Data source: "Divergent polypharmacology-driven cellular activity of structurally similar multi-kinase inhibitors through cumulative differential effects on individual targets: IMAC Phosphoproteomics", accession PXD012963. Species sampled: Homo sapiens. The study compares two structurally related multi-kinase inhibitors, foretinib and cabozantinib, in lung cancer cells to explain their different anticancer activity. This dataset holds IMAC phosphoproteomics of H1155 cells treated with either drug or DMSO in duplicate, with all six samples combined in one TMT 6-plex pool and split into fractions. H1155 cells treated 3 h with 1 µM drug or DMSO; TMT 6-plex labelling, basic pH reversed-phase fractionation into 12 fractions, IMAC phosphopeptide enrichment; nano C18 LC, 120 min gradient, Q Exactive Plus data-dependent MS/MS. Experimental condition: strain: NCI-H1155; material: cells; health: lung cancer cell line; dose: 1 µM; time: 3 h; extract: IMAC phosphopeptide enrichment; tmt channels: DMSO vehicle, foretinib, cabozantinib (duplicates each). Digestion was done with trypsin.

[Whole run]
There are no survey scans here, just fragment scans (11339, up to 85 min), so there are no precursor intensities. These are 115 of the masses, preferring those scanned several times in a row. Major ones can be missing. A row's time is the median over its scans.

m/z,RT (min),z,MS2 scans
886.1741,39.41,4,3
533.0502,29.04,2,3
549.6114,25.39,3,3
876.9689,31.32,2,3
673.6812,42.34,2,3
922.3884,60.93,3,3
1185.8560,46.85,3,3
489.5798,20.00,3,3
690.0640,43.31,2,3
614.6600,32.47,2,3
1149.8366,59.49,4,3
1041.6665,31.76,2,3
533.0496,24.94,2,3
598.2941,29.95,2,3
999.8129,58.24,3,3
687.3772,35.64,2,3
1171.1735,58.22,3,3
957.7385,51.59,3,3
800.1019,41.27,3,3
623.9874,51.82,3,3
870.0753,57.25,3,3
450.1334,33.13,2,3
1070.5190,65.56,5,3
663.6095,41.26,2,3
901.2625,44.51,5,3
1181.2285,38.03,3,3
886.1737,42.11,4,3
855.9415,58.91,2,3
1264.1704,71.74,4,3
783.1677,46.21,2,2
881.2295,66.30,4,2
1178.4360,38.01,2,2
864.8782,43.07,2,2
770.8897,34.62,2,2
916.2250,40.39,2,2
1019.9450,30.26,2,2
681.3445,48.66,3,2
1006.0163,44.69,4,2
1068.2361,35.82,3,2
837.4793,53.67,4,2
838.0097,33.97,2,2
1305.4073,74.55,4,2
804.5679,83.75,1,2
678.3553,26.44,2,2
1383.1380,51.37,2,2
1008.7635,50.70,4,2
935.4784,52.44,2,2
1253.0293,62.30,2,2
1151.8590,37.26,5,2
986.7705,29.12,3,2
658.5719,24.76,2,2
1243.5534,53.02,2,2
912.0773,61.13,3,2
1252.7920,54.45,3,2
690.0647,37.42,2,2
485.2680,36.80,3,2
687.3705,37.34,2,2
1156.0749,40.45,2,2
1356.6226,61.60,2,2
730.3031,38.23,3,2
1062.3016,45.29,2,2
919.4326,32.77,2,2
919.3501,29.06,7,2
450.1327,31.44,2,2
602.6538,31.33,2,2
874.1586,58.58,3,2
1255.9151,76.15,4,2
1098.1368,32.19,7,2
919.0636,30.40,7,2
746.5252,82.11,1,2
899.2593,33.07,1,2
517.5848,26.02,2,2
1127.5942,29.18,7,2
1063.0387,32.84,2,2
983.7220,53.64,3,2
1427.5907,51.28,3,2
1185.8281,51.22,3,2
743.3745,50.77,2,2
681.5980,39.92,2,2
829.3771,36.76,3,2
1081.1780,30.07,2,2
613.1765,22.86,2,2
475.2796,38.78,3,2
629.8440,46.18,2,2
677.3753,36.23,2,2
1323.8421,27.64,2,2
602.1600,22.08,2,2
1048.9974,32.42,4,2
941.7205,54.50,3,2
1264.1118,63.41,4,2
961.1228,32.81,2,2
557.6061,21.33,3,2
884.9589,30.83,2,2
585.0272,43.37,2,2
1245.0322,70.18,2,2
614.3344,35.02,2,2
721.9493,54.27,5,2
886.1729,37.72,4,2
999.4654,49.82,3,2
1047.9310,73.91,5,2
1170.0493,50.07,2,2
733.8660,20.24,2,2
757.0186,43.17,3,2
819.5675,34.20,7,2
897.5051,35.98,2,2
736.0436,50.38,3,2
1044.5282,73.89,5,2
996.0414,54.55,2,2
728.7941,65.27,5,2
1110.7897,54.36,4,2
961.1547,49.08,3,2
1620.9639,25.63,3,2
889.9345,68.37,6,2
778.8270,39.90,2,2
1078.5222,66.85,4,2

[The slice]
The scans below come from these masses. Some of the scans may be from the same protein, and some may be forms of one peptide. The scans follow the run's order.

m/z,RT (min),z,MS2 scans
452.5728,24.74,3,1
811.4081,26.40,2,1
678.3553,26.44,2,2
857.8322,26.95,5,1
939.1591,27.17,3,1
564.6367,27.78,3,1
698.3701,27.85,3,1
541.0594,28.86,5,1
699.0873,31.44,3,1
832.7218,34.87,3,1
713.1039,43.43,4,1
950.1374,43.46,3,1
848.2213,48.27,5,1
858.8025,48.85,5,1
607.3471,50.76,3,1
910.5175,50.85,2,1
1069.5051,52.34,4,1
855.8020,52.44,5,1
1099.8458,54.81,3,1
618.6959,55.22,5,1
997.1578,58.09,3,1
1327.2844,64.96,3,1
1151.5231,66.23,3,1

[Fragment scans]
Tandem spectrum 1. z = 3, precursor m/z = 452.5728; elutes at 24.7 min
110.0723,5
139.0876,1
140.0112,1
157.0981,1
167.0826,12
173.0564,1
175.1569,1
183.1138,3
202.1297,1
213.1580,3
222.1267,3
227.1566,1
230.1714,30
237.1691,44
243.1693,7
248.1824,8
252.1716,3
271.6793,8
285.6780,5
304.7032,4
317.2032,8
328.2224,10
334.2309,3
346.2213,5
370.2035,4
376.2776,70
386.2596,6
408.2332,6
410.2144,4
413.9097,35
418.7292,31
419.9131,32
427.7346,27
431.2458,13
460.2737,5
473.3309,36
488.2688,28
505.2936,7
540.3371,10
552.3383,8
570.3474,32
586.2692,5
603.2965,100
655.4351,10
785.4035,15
Putative peptide: [TMT6plex]-SNGDLS[Phospho]PK[TMT6plex]
Est. probability: 0.99
Source protein: MARCKS-related protein (MARCKSL1, P49006)
Assigned peaks:
173.06	internal GD
230.17	intact tag
237.17	y2²⁺
271.68	y3-H3PO4²⁺
317.20	b1
328.22	y4-H3PO4²⁺
376.28	y1
419.91	p-H3PO4³⁺
431.25	b2
460.27	a3
473.33	y2
488.27	b3
586.27	b4-NH3
603.30	b4
655.44	y4-H3PO4
785.40	b6-H3PO4

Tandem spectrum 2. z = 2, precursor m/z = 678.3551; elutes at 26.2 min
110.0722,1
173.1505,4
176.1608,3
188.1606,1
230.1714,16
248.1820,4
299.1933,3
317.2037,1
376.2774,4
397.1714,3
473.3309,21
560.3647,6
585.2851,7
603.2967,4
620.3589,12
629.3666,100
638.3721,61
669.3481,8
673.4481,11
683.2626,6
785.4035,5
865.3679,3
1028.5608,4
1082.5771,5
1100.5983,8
Putative peptide: [TMT6plex]-S[Phospho]NGDLSPK[TMT6plex]
Est. probability: 0.99
Source protein: MARCKS-related protein (MARCKSL1, P49006)
Assigned peaks:
230.17	intact tag
376.28	y1
397.17	b1
473.33	y2
560.36	y3
585.29	b4-H3PO4
629.37	p-H3PO4²⁺
669.35	p-H2O²⁺
673.45	y4
683.26	b4
785.40	b6-H3PO4
865.37	b6-H2O

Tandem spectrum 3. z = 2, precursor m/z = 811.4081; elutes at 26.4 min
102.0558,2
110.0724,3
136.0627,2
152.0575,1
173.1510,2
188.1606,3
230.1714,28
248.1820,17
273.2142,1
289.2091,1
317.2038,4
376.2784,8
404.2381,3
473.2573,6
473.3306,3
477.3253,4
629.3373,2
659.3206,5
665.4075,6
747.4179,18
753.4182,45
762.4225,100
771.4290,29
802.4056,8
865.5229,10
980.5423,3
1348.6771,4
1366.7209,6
Putative peptide: [TMT6plex]-SSS[Phospho]ADSLSTTK[TMT6plex]
Est. probability: 0.95
Source protein: Exonuclease 1 (EXO1, Q9UQ84)
Assigned peaks:
230.17	intact tag
289.21	a1
317.20	b1
376.28	y1
404.24	b2
473.26	b3-H3PO4
477.33	y2
659.32	b5-H3PO4
665.41	y4
762.42	p-H3PO4²⁺
802.41	p-H2O²⁺
865.52	y6
980.54	y7

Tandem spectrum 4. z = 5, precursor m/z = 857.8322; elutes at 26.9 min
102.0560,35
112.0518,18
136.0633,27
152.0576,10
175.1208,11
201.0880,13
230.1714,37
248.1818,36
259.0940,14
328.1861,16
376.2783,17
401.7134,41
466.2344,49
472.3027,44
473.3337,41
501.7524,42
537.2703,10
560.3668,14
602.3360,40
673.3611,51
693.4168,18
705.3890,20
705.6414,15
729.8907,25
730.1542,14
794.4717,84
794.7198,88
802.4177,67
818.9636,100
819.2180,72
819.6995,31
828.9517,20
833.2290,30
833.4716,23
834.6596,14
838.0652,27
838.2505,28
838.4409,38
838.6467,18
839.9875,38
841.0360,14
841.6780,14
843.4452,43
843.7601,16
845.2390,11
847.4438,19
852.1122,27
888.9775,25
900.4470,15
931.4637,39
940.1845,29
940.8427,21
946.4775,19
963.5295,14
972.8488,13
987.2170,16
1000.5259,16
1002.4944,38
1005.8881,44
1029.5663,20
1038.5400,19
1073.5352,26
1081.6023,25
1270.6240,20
Putative peptide: [TMT6plex]-GDVTAEEAAGAS[Phospho]PAK[TMT6plex]ANGQENGHVK[TMT6plex]SNGDLS[Phospho]PK[TMT6plex] at M+2
Est. probability: 0.30
Other possibilities: [TMT6plex]-GDVTAEEAAGAS[Phospho]PAK[TMT6plex]ANGQENGHVK[TMT6plex]S[Phospho]NGDLSPK[TMT6plex] at M+2 (confidence 0.25); [TMT6plex]-GDVTAEEAAGAS[Phospho]PAK[TMT6plex]ANGQEN[Deamidated]GHVK[TMT6plex]S[Phospho]NGDLSPK[TMT6plex] at M+1 (confidence 0.20); [TMT6plex]-GDVTAEEAAGAS[Phospho]PAK[TMT6plex]AN[Deamidated]GQENGHVK[TMT6plex]S[Phospho]NGDLSPK[TMT6plex] at M+1 (confidence 0.15)
Source protein: MARCKS-related protein (MARCKSL1, P49006)
Assigned peaks for the first candidate:
102.06	imm E
230.17	intact tag
376.28	y1
473.33	y2
602.34	b4
673.36	b5
693.42	y9-H3PO4²⁺
802.42	b6
839.99	y12-H3PO4²⁺
888.98	y12²⁺
931.46	b7
1002.49	b8
1073.54	b9
1270.62	b12-H3PO4

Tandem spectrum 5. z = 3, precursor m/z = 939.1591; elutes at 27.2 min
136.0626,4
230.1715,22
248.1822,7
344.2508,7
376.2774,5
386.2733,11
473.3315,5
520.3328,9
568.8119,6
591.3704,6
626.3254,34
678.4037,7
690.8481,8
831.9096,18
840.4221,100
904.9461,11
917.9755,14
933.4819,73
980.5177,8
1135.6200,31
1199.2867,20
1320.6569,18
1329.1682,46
Putative peptide: [TMT6plex]-RHAEQERDELADEITNSASGK[TMT6plex] at M+1
Est. probability: 0.99
Source protein: Myosin-10 (MYH10, P35580)
Assigned peaks:
230.17	intact tag
376.28	y1
386.27	b1
520.33	y3
568.81	b7²⁺
591.37	y4
626.33	b8²⁺
678.40	y5
690.85	b9²⁺
831.91	b12-NH3²⁺
840.42	b12²⁺
904.95	b13²⁺
917.98	y15²⁺
980.52	b6
1135.62	y9

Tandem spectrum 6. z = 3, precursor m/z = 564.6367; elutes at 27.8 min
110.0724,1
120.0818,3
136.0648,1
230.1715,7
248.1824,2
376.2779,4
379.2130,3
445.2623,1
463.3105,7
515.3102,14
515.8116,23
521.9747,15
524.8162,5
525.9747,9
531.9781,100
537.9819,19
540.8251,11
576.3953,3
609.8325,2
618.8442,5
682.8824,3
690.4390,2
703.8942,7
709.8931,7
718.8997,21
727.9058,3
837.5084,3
Putative peptide: [TMT6plex]-QSS[Phospho]SRFNLSK[TMT6plex]
Est. probability: 0.80
Other possibilities: [TMT6plex]-QSSS[Phospho]RFNLSK[TMT6plex] (confidence 0.15)
Positional isomers that this scan does not fully resolve.
Source protein: Serine/threonine-protein phosphatase 2A 56 kDa regulatory subunit delta isoform (PPP2R5D, Q14738)
Assigned peaks for the first candidate:
120.08	imm F
230.17	intact tag
376.28	y1
379.21	b5-H3PO4²⁺
445.26	b2
463.31	y2
531.98	p-H3PO4³⁺
540.83	y7²⁺
576.40	y3
609.83	b9-H3PO4²⁺
690.44	y4
837.51	y5

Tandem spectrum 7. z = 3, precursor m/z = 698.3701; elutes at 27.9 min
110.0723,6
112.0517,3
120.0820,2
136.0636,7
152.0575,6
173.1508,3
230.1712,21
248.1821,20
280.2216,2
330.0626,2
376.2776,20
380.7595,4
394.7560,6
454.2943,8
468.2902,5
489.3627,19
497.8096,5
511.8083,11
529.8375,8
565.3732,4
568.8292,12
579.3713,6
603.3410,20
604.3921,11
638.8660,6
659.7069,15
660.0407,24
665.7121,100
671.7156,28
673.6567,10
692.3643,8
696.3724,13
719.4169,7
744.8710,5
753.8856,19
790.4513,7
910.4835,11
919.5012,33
Putative peptide: [TMT6plex]-K[TMT6plex]SNFSNS[Phospho]ADDIK[TMT6plex]
Est. probability: 0.98
Source protein: Chromobox protein homolog 5 (CBX5, P45973)
Assigned peaks:
120.08	imm F
230.17	intact tag
376.28	y1
394.76	b3²⁺
468.29	b4²⁺
489.36	y2
511.81	b5²⁺
568.83	b6²⁺
603.34	b7-H3PO4²⁺
604.39	y3
665.71	p-H3PO4³⁺
692.36	p-H2O³⁺
696.37	b9-H3PO4²⁺
719.42	y4
753.89	b10-H3PO4²⁺
790.45	y5

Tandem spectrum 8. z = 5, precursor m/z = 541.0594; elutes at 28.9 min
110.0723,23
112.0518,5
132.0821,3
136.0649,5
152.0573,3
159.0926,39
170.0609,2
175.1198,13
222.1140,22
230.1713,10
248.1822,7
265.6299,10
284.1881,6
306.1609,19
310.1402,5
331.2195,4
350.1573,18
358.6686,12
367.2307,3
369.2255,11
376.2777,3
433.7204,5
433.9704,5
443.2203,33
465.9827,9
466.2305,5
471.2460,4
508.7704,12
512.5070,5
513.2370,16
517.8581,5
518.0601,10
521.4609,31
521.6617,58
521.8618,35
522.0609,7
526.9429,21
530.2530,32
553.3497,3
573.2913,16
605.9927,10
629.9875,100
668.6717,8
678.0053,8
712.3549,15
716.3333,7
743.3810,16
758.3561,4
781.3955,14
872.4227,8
Putative peptide: [TMT6plex]-TLDS[Phospho]DEERPRPAPPDWSHMR
Est. probability: 0.90
Other possibilities: [TMT6plex]-T[Phospho]LDSDEERPRPAPPDWSHMR (confidence 0.10)
Positional isomers that this scan does not fully resolve.
Source protein: HIRA-interacting protein 3 (HIRIP3, Q9BW71)
Assigned peaks for the first candidate:
110.07	imm H
159.09	imm W
175.12	y1
222.11	y3²⁺
230.17	intact tag
265.63	y4²⁺
306.16	y2
310.14	y7³⁺
331.22	b1
350.16	y5-NH3²⁺
358.67	y5²⁺
443.22	y3
513.24	y8²⁺
521.46	p-H3PO4⁵⁺
521.66	p-H3PO4⁵⁺ iso1
521.86	p-H3PO4⁵⁺ iso2
522.06	p-H3PO4⁵⁺ iso3
530.25	y4
716.33	y5
743.38	b5-H3PO4
872.42	b6-H3PO4

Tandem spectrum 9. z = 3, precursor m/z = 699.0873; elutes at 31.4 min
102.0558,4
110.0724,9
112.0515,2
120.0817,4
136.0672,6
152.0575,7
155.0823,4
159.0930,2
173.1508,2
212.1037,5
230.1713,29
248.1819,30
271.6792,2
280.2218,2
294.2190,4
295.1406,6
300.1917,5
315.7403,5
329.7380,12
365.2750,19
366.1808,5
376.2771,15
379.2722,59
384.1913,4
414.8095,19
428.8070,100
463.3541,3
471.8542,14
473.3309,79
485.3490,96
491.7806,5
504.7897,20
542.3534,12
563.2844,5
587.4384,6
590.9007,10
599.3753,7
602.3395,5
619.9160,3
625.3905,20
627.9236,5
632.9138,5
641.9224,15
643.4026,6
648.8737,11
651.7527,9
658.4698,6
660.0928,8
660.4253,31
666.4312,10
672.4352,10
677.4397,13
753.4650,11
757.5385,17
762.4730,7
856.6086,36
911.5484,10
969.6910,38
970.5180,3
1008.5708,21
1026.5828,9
Putative peptide: [TMT6plex]-K[TMT6plex]AVVLPGGTATS[Phospho]PK[TMT6plex] at M+2
Est. probability: 0.90
Source protein: Zinc finger protein 687 (ZNF687, Q8N1G0)
Assigned peaks:
155.08	internal PG
212.10	internal PGG
230.17	intact tag
271.68	y3-H3PO4²⁺
294.22	b1²⁺
329.74	b2²⁺
376.28	y1
379.27	b3²⁺
384.19	internal PGGTA
428.81	b4²⁺
473.33	y2
485.35	b5²⁺
542.35	y3-H3PO4
590.90	b8²⁺
632.91	b9-NH3²⁺
643.40	y4-H3PO4
658.47	b2
757.54	b3
856.61	b4
969.69	b5
1026.58	y9-H3PO4

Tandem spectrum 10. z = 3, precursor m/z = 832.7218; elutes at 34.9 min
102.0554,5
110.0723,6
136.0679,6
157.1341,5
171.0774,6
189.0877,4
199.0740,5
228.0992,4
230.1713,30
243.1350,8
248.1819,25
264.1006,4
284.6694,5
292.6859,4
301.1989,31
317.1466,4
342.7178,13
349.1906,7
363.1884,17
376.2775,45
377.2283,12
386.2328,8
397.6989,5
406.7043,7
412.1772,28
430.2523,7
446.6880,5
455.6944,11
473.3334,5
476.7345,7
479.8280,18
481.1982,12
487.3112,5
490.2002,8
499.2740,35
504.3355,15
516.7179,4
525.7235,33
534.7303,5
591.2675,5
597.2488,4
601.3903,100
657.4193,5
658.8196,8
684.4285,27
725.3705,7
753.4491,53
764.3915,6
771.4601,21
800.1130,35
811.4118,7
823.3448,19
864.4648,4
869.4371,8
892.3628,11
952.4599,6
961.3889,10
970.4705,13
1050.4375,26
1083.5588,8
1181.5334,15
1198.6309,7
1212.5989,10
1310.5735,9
Putative peptide: [TMT6plex]-AES[Phospho]PESSAIESTQST[Phospho]PQK[TMT6plex] at M+1
Est. probability: 0.98
Source protein: Sister chromatid cohesion protein PDS5 homolog B (PDS5B, Q9NTI5)
Assigned peaks:
102.06	imm E
171.08	internal ST-H2O
189.09	internal ST
230.17	intact tag
243.14	internal IE
292.69	y3-NH3²⁺
301.20	y3²⁺
317.15	internal STQ
342.72	y4-H3PO4²⁺
376.28	y1
386.23	y5-H3PO4²⁺
430.25	b2
487.31	y2-NH3
499.27	b3-H3PO4
504.34	y2
597.25	b3
601.39	y3
684.43	y4-H3PO4
725.37	b5-H3PO4
764.39	y4-H2O
771.46	y5-H3PO4
823.34	b5
869.44	y5
892.36	b6-H2O
970.47	b8-H3PO4
1050.44	b8-H2O
1083.56	b9-H3PO4
1181.53	b9
1212.60	b10-H3PO4
1310.57	b10

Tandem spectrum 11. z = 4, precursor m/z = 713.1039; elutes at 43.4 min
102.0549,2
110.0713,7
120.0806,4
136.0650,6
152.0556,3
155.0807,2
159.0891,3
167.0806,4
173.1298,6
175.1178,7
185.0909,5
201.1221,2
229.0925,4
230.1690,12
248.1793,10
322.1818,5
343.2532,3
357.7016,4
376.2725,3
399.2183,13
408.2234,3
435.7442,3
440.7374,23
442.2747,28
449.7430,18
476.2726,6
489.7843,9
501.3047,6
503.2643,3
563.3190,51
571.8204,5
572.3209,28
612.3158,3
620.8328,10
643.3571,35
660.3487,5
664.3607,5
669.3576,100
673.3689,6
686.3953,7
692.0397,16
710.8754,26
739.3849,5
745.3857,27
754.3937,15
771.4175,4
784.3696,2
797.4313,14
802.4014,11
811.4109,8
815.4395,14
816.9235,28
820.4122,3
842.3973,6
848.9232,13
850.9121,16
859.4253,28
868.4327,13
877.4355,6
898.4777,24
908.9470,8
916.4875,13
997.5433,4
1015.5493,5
Putative peptide: [TMT6plex]-IGGDAATTVNNST[Phospho]PDFGFGGQK[TMT6plex]R at M+1
Est. probability: 0.90
Other possibilities: [TMT6plex]-IGGDAATTVNNS[Phospho]TPDFGFGGQK[TMT6plex]R at M+1 (confidence 0.05)
Positional isomers that this scan does not fully resolve.
Source protein: Far upstream element-binding protein 2 (KHSRP, Q92945)
Assigned peaks for the first candidate:
120.08	imm F
175.12	y1
201.12	internal TV
229.09	internal NN
230.17	intact tag
343.25	b1
489.78	y7²⁺
563.32	y8²⁺
572.32	b4
612.32	y9-NH3²⁺
620.83	y9²⁺
643.36	b5
660.35	y10-H2O²⁺
669.36	y10²⁺
710.88	y11-H3PO4²⁺
754.39	y12-H3PO4²⁺
797.43	b7-H2O
811.41	y13-H3PO4²⁺
815.44	b7
868.43	y14-H3PO4²⁺
898.48	b8-H2O
916.49	b8
997.54	b9-H2O
1015.55	b9

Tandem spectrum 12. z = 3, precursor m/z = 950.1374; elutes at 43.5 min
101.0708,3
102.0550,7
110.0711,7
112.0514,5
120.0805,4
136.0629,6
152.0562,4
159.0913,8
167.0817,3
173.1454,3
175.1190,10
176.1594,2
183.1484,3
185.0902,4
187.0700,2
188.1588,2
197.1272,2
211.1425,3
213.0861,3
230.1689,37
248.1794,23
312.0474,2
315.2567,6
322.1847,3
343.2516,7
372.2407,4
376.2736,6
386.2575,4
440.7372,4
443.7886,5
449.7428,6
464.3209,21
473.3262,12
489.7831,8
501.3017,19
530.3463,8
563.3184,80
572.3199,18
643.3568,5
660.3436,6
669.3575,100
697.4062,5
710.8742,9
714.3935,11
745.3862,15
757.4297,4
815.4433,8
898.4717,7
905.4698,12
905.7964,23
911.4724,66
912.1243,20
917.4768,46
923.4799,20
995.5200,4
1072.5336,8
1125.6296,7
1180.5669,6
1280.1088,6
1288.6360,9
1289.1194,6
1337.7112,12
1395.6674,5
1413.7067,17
Putative peptide: [TMT6plex]-IGGDAATTVNNST[Phospho]PDFGFGGQK[TMT6plex]R
Est. probability: 0.70
Other possibilities: [TMT6plex]-IGGDAATT[Phospho]VNNSTPDFGFGGQK[TMT6plex]R (confidence 0.15); anything else (confidence 0.15)
Positional isomers that this scan does not fully resolve.
Source protein: Far upstream element-binding protein 2 (KHSRP, Q92945)
Assigned peaks for the first candidate:
101.07	imm Q
120.08	imm F
175.12	y1
185.09	internal PD-CO
187.07	internal DA
213.09	internal PD
230.17	intact tag
315.26	a1
343.25	b1
489.78	y7²⁺
563.32	y8²⁺
572.32	b4
643.36	b5
669.36	y10²⁺
710.87	y11-H3PO4²⁺
714.39	b6
815.44	b7
898.47	b8-H2O
917.48	p-H3PO4³⁺
1125.63	y8
1337.71	y10
1413.71	b13-H3PO4

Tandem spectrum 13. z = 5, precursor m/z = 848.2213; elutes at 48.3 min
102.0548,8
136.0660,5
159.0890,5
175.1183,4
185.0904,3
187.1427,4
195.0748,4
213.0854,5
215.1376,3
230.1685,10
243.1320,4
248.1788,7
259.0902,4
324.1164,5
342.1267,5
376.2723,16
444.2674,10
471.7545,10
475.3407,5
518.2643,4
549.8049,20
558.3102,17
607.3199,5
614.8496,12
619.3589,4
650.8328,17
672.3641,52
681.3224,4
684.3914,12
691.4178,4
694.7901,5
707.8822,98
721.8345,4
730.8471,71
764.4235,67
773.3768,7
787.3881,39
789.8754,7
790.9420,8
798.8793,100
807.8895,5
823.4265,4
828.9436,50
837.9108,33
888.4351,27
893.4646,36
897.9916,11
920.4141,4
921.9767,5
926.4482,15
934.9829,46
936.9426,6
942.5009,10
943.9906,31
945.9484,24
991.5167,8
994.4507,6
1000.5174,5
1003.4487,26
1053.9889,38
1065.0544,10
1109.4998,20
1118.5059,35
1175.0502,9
Putative peptide: [+229.1629]-NK[+229.1629]ADNNIDANEETLETDDTTIC[+58.0055]SDRPPENEK[+229.1629]
Est. probability: 0.90
Source protein: Activating transcription factor 7-interacting protein 1 (ATF7IP, Q6VMQ6)
Assigned peaks:
102.05	imm E
230.17	intact tag
376.27	y1
444.27	b4²⁺
471.75	y6²⁺
549.80	y7²⁺
558.31	b6²⁺
607.32	y8²⁺
614.85	b7²⁺
619.36	y3
650.83	y9²⁺
672.36	b8²⁺
707.88	b9²⁺
942.50	y6

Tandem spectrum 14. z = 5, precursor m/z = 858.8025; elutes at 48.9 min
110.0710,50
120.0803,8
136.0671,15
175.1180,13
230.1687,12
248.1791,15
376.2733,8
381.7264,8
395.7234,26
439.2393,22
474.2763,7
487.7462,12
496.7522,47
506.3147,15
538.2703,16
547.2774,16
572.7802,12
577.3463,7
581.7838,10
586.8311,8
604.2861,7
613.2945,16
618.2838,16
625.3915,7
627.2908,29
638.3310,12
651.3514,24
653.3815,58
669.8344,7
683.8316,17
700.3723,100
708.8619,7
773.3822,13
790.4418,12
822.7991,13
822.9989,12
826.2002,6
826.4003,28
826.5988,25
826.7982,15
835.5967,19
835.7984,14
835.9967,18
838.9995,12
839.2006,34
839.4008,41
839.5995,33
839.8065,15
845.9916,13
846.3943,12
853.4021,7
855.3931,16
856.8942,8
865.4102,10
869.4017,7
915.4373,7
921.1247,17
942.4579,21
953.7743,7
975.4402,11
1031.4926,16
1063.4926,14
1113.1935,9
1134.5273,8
Putative peptide: [+229.1629]-LYFHSDTC[+58.0055]LPLRPQEM[+15.9949]EVDS[+79.9663]EDEK[+229.1629]DPEWLR
Est. probability: 0.75
Other possibilities: [+229.1629]-LYFHS[+79.9663]DTC[+58.0055]LPLRPQEM[+15.9949]EVDSEDEK[+229.1629]DPEWLR (confidence 0.10); [+229.1629]-LYFHSDT[+79.9663]C[+58.0055]LPLRPQEM[+15.9949]EVDSEDEK[+229.1629]DPEWLR (confidence 0.05)
Positional isomers that this scan does not fully resolve.
Source protein: Polycomb protein SUZ12 (SUZ12, Q15022)
Assigned peaks for the first candidate:
110.07	imm H
120.08	imm F
175.12	y1
230.17	intact tag
395.72	b4²⁺
439.24	b5²⁺
474.28	y3
487.75	b6-H2O²⁺
496.75	b6²⁺
506.31	b2
538.27	b7-H2O²⁺
547.28	b7²⁺
586.83	y7²⁺
625.39	a3
651.35	y8²⁺
653.38	b3
700.37	y5
708.86	y9²⁺
773.38	y10²⁺
790.44	b4
839.20	p-H3PO4⁵⁺
839.40	p-H3PO4⁵⁺ iso1
839.60	p-H3PO4⁵⁺ iso2
839.81	p-H3PO4⁵⁺ iso3
845.99	p-CH4SO⁵⁺
855.39	p-NH3⁵⁺
865.41	y12-H3PO4²⁺

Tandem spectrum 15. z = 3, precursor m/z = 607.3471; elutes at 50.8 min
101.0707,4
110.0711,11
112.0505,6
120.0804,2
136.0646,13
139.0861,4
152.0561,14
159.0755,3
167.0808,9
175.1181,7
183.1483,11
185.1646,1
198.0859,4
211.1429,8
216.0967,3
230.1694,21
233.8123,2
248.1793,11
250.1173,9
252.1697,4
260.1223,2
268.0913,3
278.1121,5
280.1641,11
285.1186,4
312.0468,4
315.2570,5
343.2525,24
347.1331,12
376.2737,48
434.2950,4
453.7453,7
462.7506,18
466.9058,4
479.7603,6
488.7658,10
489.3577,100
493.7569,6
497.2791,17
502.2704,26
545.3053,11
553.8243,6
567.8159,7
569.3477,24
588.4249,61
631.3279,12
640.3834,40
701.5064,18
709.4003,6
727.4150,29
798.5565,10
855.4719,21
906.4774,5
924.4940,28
Putative peptide: [TMT6plex]-LPEASQS[Phospho]PLVLK[TMT6plex]
Est. probability: 0.99
Source protein: Metastasis-associated protein MTA1 (MTA1, Q13330)
Assigned peaks:
101.07	imm Q
159.08	internal AS
183.15	internal PL-CO
198.09	internal SQ-H2O
211.14	internal PL
216.10	internal SQ
230.17	intact tag
315.26	a1
343.25	b1
376.27	y1
434.30	y6-H3PO4²⁺
489.36	y2
569.35	b3
588.42	y3
640.38	b4
701.51	y4
709.40	b5-H2O
727.42	b5
798.56	y5
855.47	b6
924.49	b7-H3PO4

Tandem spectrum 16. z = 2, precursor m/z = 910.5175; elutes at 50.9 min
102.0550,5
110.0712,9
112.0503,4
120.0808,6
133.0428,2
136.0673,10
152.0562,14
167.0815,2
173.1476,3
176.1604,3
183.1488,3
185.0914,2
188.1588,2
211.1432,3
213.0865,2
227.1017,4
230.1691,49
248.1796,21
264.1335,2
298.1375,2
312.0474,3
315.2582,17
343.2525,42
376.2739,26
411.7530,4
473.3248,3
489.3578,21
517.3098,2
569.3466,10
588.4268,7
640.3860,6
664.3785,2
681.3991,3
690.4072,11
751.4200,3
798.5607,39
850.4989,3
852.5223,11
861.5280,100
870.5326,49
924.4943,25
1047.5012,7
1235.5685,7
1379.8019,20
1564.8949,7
The same neutral mass as scan 15, at another charge and at about the same time. Shared peaks include scan 15's b1, b3, b4, y1, y2, y3 and y5.
Putative peptide: [TMT6plex]-LPEASQS[Phospho]PLVLK[TMT6plex]
Est. probability: 0.70
Other possibilities: [TMT6plex]-LPEAS[Phospho]QSPLVLK[TMT6plex] (confidence 0.30)
Positional isomers that this scan does not fully resolve.
Source protein: Metastasis-associated protein MTA1 (MTA1, Q13330)
Assigned peaks for the first candidate:
102.06	imm E
183.15	internal PL-CO
211.14	internal PL
227.10	internal PE
230.17	intact tag
298.14	internal PEA
315.26	a1
343.25	b1
376.27	y1
489.36	y2
569.35	b3
588.43	y3
640.39	b4
690.41	y11-H3PO4²⁺
798.56	y5
861.53	p-H3PO4²⁺
924.49	b7-H3PO4
1379.80	y11-H3PO4

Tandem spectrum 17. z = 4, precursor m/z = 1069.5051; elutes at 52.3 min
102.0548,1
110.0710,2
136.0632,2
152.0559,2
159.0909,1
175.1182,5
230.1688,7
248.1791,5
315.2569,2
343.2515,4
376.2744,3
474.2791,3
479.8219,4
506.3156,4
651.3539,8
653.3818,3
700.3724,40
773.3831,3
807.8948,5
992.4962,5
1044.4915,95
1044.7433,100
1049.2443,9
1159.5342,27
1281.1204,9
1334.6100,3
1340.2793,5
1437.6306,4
Putative peptide: [+229.1629]-LYFHSDTC[+58.0055]LPLRPQEMEVDS[+79.9663]EDEK[+229.1629]DPEWLR at M+1
Est. probability: 0.85
Other possibilities: anything else (confidence 0.15)
Source protein: Polycomb protein SUZ12 (SUZ12, Q15022)
Assigned peaks:
102.05	imm E
110.07	imm H
159.09	imm W
175.12	y1
230.17	intact tag
315.26	a1
343.25	b1
474.28	y3
506.32	b2
651.35	y8²⁺
653.38	b3
700.37	y5
773.38	y10²⁺
807.89	y11-H3PO4²⁺
992.50	b6
1044.74	p-H3PO4⁴⁺

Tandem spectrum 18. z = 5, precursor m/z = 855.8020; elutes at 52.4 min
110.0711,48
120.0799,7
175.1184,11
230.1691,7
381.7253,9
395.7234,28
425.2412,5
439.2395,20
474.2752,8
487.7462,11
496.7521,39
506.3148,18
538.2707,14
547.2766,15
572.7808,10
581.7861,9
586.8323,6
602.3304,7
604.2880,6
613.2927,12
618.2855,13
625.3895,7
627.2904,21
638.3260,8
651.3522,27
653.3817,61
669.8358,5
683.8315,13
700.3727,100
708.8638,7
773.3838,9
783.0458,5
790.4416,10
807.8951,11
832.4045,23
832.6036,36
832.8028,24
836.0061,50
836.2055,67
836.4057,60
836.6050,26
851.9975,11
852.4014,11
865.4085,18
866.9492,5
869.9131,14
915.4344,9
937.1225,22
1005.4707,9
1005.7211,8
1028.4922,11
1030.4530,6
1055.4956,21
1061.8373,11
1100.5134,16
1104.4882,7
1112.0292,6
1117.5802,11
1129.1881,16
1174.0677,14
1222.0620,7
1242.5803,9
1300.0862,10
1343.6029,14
Putative peptide: [+229.1629]-LYFHSDTC[+58.0055]LPLRPQEMEVDS[+79.9663]EDEK[+229.1629]DPEWLR at M+1
Est. probability: 0.85
Other possibilities: anything else (confidence 0.15)
Source protein: Polycomb protein SUZ12 (SUZ12, Q15022)
Assigned peaks:
110.07	imm H
120.08	imm F
175.12	y1
230.17	intact tag
395.72	b4²⁺
439.24	b5²⁺
474.28	y3
487.75	b6-H2O²⁺
496.75	b6²⁺
506.31	b2
538.27	b7-H2O²⁺
547.28	b7²⁺
586.83	y7²⁺
602.33	internal DEK[+229.1629]
625.39	a3
651.35	y8²⁺
653.38	b3
700.37	y5
708.86	y9²⁺
773.38	y10²⁺
790.44	b4
807.90	y11-H3PO4²⁺
836.01	p-H3PO4⁵⁺
836.21	p-H3PO4⁵⁺ iso1
836.41	p-H3PO4⁵⁺ iso2
836.61	p-H3PO4⁵⁺ iso3
852.00	p-H2O⁵⁺
865.41	y12-H3PO4²⁺
1222.06	y18-H3PO4²⁺

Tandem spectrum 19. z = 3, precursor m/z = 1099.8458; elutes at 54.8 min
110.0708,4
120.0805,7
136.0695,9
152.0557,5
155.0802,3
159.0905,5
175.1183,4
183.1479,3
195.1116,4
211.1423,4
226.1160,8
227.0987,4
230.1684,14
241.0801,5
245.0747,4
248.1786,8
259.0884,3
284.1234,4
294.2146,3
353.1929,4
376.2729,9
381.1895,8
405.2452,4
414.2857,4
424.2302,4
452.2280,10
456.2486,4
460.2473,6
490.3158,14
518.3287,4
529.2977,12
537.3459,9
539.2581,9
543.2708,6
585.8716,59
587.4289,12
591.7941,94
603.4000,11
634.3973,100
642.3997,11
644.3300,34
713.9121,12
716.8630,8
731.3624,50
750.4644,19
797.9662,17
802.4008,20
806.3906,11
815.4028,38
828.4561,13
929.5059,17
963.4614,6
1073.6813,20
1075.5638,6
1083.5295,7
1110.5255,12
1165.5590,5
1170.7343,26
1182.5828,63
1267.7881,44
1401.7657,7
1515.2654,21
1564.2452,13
Putative peptide: [TMT6plex]-LALDGETLGEEEQEDEQPPWASPSPTSR
Est. probability: 0.90
Source protein: Protein scribble homolog (SCRIB, Q14160)
Assigned peaks:
159.09	imm W
175.12	y1
230.17	intact tag
381.19	internal PPW
414.29	b2
452.23	internal PPWA
460.25	y4
539.26	internal PPWAS
543.27	y10²⁺
591.79	y11²⁺
642.40	b4
644.33	y6
731.36	y7
802.40	y8
828.46	b6
929.51	b7
1165.56	y11-NH3
1182.58	y11

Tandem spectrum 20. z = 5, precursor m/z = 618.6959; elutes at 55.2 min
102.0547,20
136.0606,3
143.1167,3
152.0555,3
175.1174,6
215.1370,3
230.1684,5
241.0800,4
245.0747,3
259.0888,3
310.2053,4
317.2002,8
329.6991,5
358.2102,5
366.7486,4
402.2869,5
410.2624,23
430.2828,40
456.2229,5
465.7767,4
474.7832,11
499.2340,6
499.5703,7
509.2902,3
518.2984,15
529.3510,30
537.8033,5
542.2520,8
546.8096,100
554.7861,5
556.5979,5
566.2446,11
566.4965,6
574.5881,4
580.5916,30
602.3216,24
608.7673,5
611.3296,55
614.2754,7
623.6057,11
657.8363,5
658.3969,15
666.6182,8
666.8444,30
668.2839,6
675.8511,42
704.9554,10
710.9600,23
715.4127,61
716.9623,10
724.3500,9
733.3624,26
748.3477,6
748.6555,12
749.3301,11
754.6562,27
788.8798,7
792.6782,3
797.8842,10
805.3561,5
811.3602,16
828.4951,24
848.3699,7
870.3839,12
Putative peptide: [TMT6plex]-SIVEGIIEEEEEDEEGSESISK[TMT6plex]R, carrying a calcium ion in place of two protons (+37.947 Da) at an undetermined site
Est. probability: 0.90
Source protein: Protein phosphatase methylesterase 1 (PPME1, Q9Y570)
Assigned peaks:
102.05	imm E
175.12	y1
230.17	intact tag
241.08	internal EE-H2O
245.07	internal ED
259.09	internal EE
310.21	y3²⁺
317.20	b1
366.75	y4²⁺
402.29	a2
410.26	y5²⁺
430.28	b2
465.78	y6-H2O²⁺
474.78	y6²⁺
509.29	y7-H2O²⁺
518.30	y7²⁺
529.35	b3
537.80	y8-H2O²⁺
546.81	y8²⁺
602.32	y9-H2O²⁺
611.33	y9²⁺
658.40	b4
666.84	y10-H2O²⁺
675.85	y10²⁺
715.41	b5
716.96	y16³⁺
733.36	y11²⁺
754.66	y17³⁺
788.88	y12-H2O²⁺
797.88	y12²⁺
811.36	y19³⁺
828.50	b6

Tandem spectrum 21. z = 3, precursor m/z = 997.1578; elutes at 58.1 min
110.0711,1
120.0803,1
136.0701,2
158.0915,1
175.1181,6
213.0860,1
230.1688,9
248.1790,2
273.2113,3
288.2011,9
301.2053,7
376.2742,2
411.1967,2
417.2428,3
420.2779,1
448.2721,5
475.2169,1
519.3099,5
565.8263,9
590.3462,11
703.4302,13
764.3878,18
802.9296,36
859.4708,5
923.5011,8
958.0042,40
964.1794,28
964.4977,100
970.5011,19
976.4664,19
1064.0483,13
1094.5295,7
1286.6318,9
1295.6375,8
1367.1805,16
Putative peptide: [TMT6plex]-AFAALPSSRPVYDIQS[Phospho]PDFAEELR at M+1
Est. probability: 0.99
Source protein: Protein scribble homolog (SCRIB, Q14160)
Assigned peaks:
120.08	imm F
158.09	y1-NH3
175.12	y1
213.09	internal PD
230.17	intact tag
273.21	a1
288.20	y2
301.21	b1
417.24	y3
420.28	a2
448.27	b2
475.22	internal PVYD
519.31	b3
565.83	b9²⁺
590.35	b4
703.43	b5
764.39	y6
802.93	b13²⁺
859.47	b14²⁺
923.50	b15²⁺
958.00	b16-H3PO4²⁺
976.47	y8
1064.05	b18-H3PO4²⁺
1094.53	y19-H3PO4²⁺
1295.64	y23-H3PO4²⁺

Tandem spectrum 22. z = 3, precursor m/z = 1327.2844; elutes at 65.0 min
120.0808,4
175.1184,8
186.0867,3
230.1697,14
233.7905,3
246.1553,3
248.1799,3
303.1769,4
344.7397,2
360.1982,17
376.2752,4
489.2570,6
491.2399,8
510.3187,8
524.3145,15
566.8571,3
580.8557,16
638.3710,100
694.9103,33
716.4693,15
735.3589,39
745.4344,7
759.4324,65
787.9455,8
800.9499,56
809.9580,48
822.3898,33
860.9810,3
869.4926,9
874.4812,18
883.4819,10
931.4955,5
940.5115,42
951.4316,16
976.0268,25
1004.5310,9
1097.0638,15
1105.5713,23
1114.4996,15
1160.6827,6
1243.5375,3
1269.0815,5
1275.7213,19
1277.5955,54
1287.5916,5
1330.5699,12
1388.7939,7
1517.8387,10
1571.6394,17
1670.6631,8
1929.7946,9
Putative peptide: [TMT6plex]-EK[TMT6plex]PSFIDLETFNAGSDVGS[Phospho]DSEYESPFMGGAR at M+2
Est. probability: 0.95
Source protein: Zinc transporter ZIP3 (SLC39A3, Q9BRY0)
Assigned peaks:
120.08	imm F
175.12	y1
186.09	internal NA
230.17	intact tag
246.16	y2
303.18	y3
360.20	y4
491.24	y5
524.31	b5²⁺
580.86	b6²⁺
638.37	b7²⁺
694.91	b8²⁺
716.47	b2
735.36	y7
759.43	b9²⁺
800.95	b10-H2O²⁺
809.96	b10²⁺
822.39	y8
874.48	b11-H2O²⁺
883.48	b11²⁺
940.51	b12²⁺
951.43	y9
976.03	b13²⁺
1004.53	b14²⁺
1097.06	b16-NH3²⁺
1105.57	b16²⁺
1114.50	y10
1243.54	y11
1275.72	b7
1330.57	y12
1571.64	y15-H3PO4
1929.79	y19-H3PO4

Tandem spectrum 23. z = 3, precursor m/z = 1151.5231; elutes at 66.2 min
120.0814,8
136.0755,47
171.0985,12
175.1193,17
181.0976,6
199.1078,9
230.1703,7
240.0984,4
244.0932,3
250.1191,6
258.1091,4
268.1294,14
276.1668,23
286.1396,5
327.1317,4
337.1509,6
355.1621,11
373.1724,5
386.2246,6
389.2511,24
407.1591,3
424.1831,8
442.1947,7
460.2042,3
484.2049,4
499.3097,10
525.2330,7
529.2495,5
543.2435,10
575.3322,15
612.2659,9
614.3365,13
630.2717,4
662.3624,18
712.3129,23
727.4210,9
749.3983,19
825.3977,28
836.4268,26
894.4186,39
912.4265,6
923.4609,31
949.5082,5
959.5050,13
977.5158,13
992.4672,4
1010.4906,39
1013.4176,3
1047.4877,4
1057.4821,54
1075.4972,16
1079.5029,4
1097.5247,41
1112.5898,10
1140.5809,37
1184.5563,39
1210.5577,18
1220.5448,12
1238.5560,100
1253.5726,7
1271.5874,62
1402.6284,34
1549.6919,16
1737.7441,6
Putative peptide: [TMT6plex]-SS[Phospho]LDLSYYP[Oxidation]TSSSTSFMSSSSSSSSWLTR at M+2
Est. probability: 0.90
Source protein: Emerin (EMD, P50402)
Assigned peaks:
120.08	imm F
136.08	imm Y
175.12	y1
230.17	intact tag
276.17	y2
327.13	internal YY
386.22	b2-H3PO4
389.25	y3
484.20	b2
499.31	b3-H3PO4
575.33	y4
614.34	b4-H3PO4
662.36	y5
712.31	b4
727.42	b5-H3PO4
749.40	y6
825.40	b5
836.43	y7
894.42	b6-H2O
912.43	b6
923.46	y8
977.52	b7-H3PO4
1010.49	y9
1057.48	b7-H2O
1075.50	b7
1097.52	y10
1140.58	b8-H3PO4
1184.56	y11
1210.56	a8
1220.54	b8-H2O
1238.56	b8
1253.57	y12-H2O
1271.59	y12
1402.63	y13
1549.69	y14

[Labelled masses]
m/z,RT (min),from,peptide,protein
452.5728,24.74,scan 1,[TMT6plex]-SNGDLS[Phospho]PK[TMT6plex],MARCKSL1
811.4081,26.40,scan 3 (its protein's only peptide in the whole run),[TMT6plex]-SSS[Phospho]ADSLSTTK[TMT6plex],EXO1 (rests on one peptide)
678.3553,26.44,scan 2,[TMT6plex]-S[Phospho]NGDLSPK[TMT6plex],MARCKSL1
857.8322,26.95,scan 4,[TMT6plex]-GDVTAEEAAGAS[Phospho]PAK[TMT6plex]ANGQENGHVK[TMT6plex]SNGDLS[Phospho]PK[TMT6plex] at M+2 (modification uncertain),MARCKSL1
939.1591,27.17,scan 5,[TMT6plex]-RHAEQERDELADEITNSASGK[TMT6plex] at M+1,MYH10
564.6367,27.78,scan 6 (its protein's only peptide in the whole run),[TMT6plex]-QSS[Phospho]SRFNLSK[TMT6plex] (site uncertain),PPP2R5D (rests on one peptide)
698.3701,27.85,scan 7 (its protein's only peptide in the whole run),[TMT6plex]-K[TMT6plex]SNFSNS[Phospho]ADDIK[TMT6plex],CBX5 (rests on one peptide)
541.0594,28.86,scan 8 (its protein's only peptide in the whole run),[TMT6plex]-TLDS[Phospho]DEERPRPAPPDWSHMR (site uncertain),HIRIP3 (rests on one peptide)
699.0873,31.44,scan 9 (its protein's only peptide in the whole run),[TMT6plex]-K[TMT6plex]AVVLPGGTATS[Phospho]PK[TMT6plex] at M+2,ZNF687 (rests on one peptide)
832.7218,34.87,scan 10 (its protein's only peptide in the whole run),[TMT6plex]-AES[Phospho]PESSAIESTQST[Phospho]PQK[TMT6plex] at M+1,PDS5B (rests on one peptide)
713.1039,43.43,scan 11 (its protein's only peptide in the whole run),[TMT6plex]-IGGDAATTVNNST[Phospho]PDFGFGGQK[TMT6plex]R at M+1 (site uncertain),KHSRP (rests on one peptide)
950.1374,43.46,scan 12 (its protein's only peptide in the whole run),[TMT6plex]-IGGDAATTVNNST[Phospho]PDFGFGGQK[TMT6plex]R (site uncertain),KHSRP (rests on one peptide)
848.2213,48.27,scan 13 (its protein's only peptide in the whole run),[+229.1629]-NK[+229.1629]ADNNIDANEETLETDDTTIC[+58.0055]SDRPPENEK[+229.1629],ATF7IP (rests on one peptide)
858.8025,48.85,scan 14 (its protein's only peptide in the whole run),[+229.1629]-LYFHSDTC[+58.0055]LPLRPQEM[+15.9949]EVDS[+79.9663]EDEK[+229.1629]DPEWLR (site uncertain),SUZ12 (rests on one peptide)
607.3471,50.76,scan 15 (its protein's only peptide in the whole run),[TMT6plex]-LPEASQS[Phospho]PLVLK[TMT6plex],MTA1 (rests on one peptide)
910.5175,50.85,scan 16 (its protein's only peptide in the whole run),[TMT6plex]-LPEASQS[Phospho]PLVLK[TMT6plex] (site uncertain),MTA1 (rests on one peptide)
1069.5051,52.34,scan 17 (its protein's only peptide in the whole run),[+229.1629]-LYFHSDTC[+58.0055]LPLRPQEMEVDS[+79.9663]EDEK[+229.1629]DPEWLR at M+1,SUZ12 (rests on one peptide)
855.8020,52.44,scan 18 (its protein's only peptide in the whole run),[+229.1629]-LYFHSDTC[+58.0055]LPLRPQEMEVDS[+79.9663]EDEK[+229.1629]DPEWLR at M+1,SUZ12 (rests on one peptide)
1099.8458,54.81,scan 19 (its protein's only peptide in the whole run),[TMT6plex]-LALDGETLGEEEQEDEQPPWASPSPTSR,SCRIB (rests on one peptide)
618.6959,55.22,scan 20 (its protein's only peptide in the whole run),"[TMT6plex]-SIVEGIIEEEEEDEEGSESISK[TMT6plex]R plus a calcium ion in place of two protons (+37.947 Da), site not determined",PPME1 (rests on one peptide)
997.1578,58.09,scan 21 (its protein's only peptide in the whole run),[TMT6plex]-AFAALPSSRPVYDIQS[Phospho]PDFAEELR at M+1,SCRIB (rests on one peptide)
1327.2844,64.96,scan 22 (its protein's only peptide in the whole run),[TMT6plex]-EK[TMT6plex]PSFIDLETFNAGSDVGS[Phospho]DSEYESPFMGGAR at M+2,SLC39A3 (rests on one peptide)
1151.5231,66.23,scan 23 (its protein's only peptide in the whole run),[TMT6plex]-SS[Phospho]LDLSYYP[Oxidation]TSSSTSFMSSSSSSSSWLTR at M+2,EMD (rests on one peptide)

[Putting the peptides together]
- Scans 1, 2 and 4: 2 peptides of MARCKS-related protein (MARCKSL1, P49006). These scans cover residues 11-43 of its 195 residues.
- Scans 19 and 21: 2 peptides of Protein scribble homolog (SCRIB, Q14160). These scans cover residues 1416-1443 and 1576-1599 of its 1655 residues.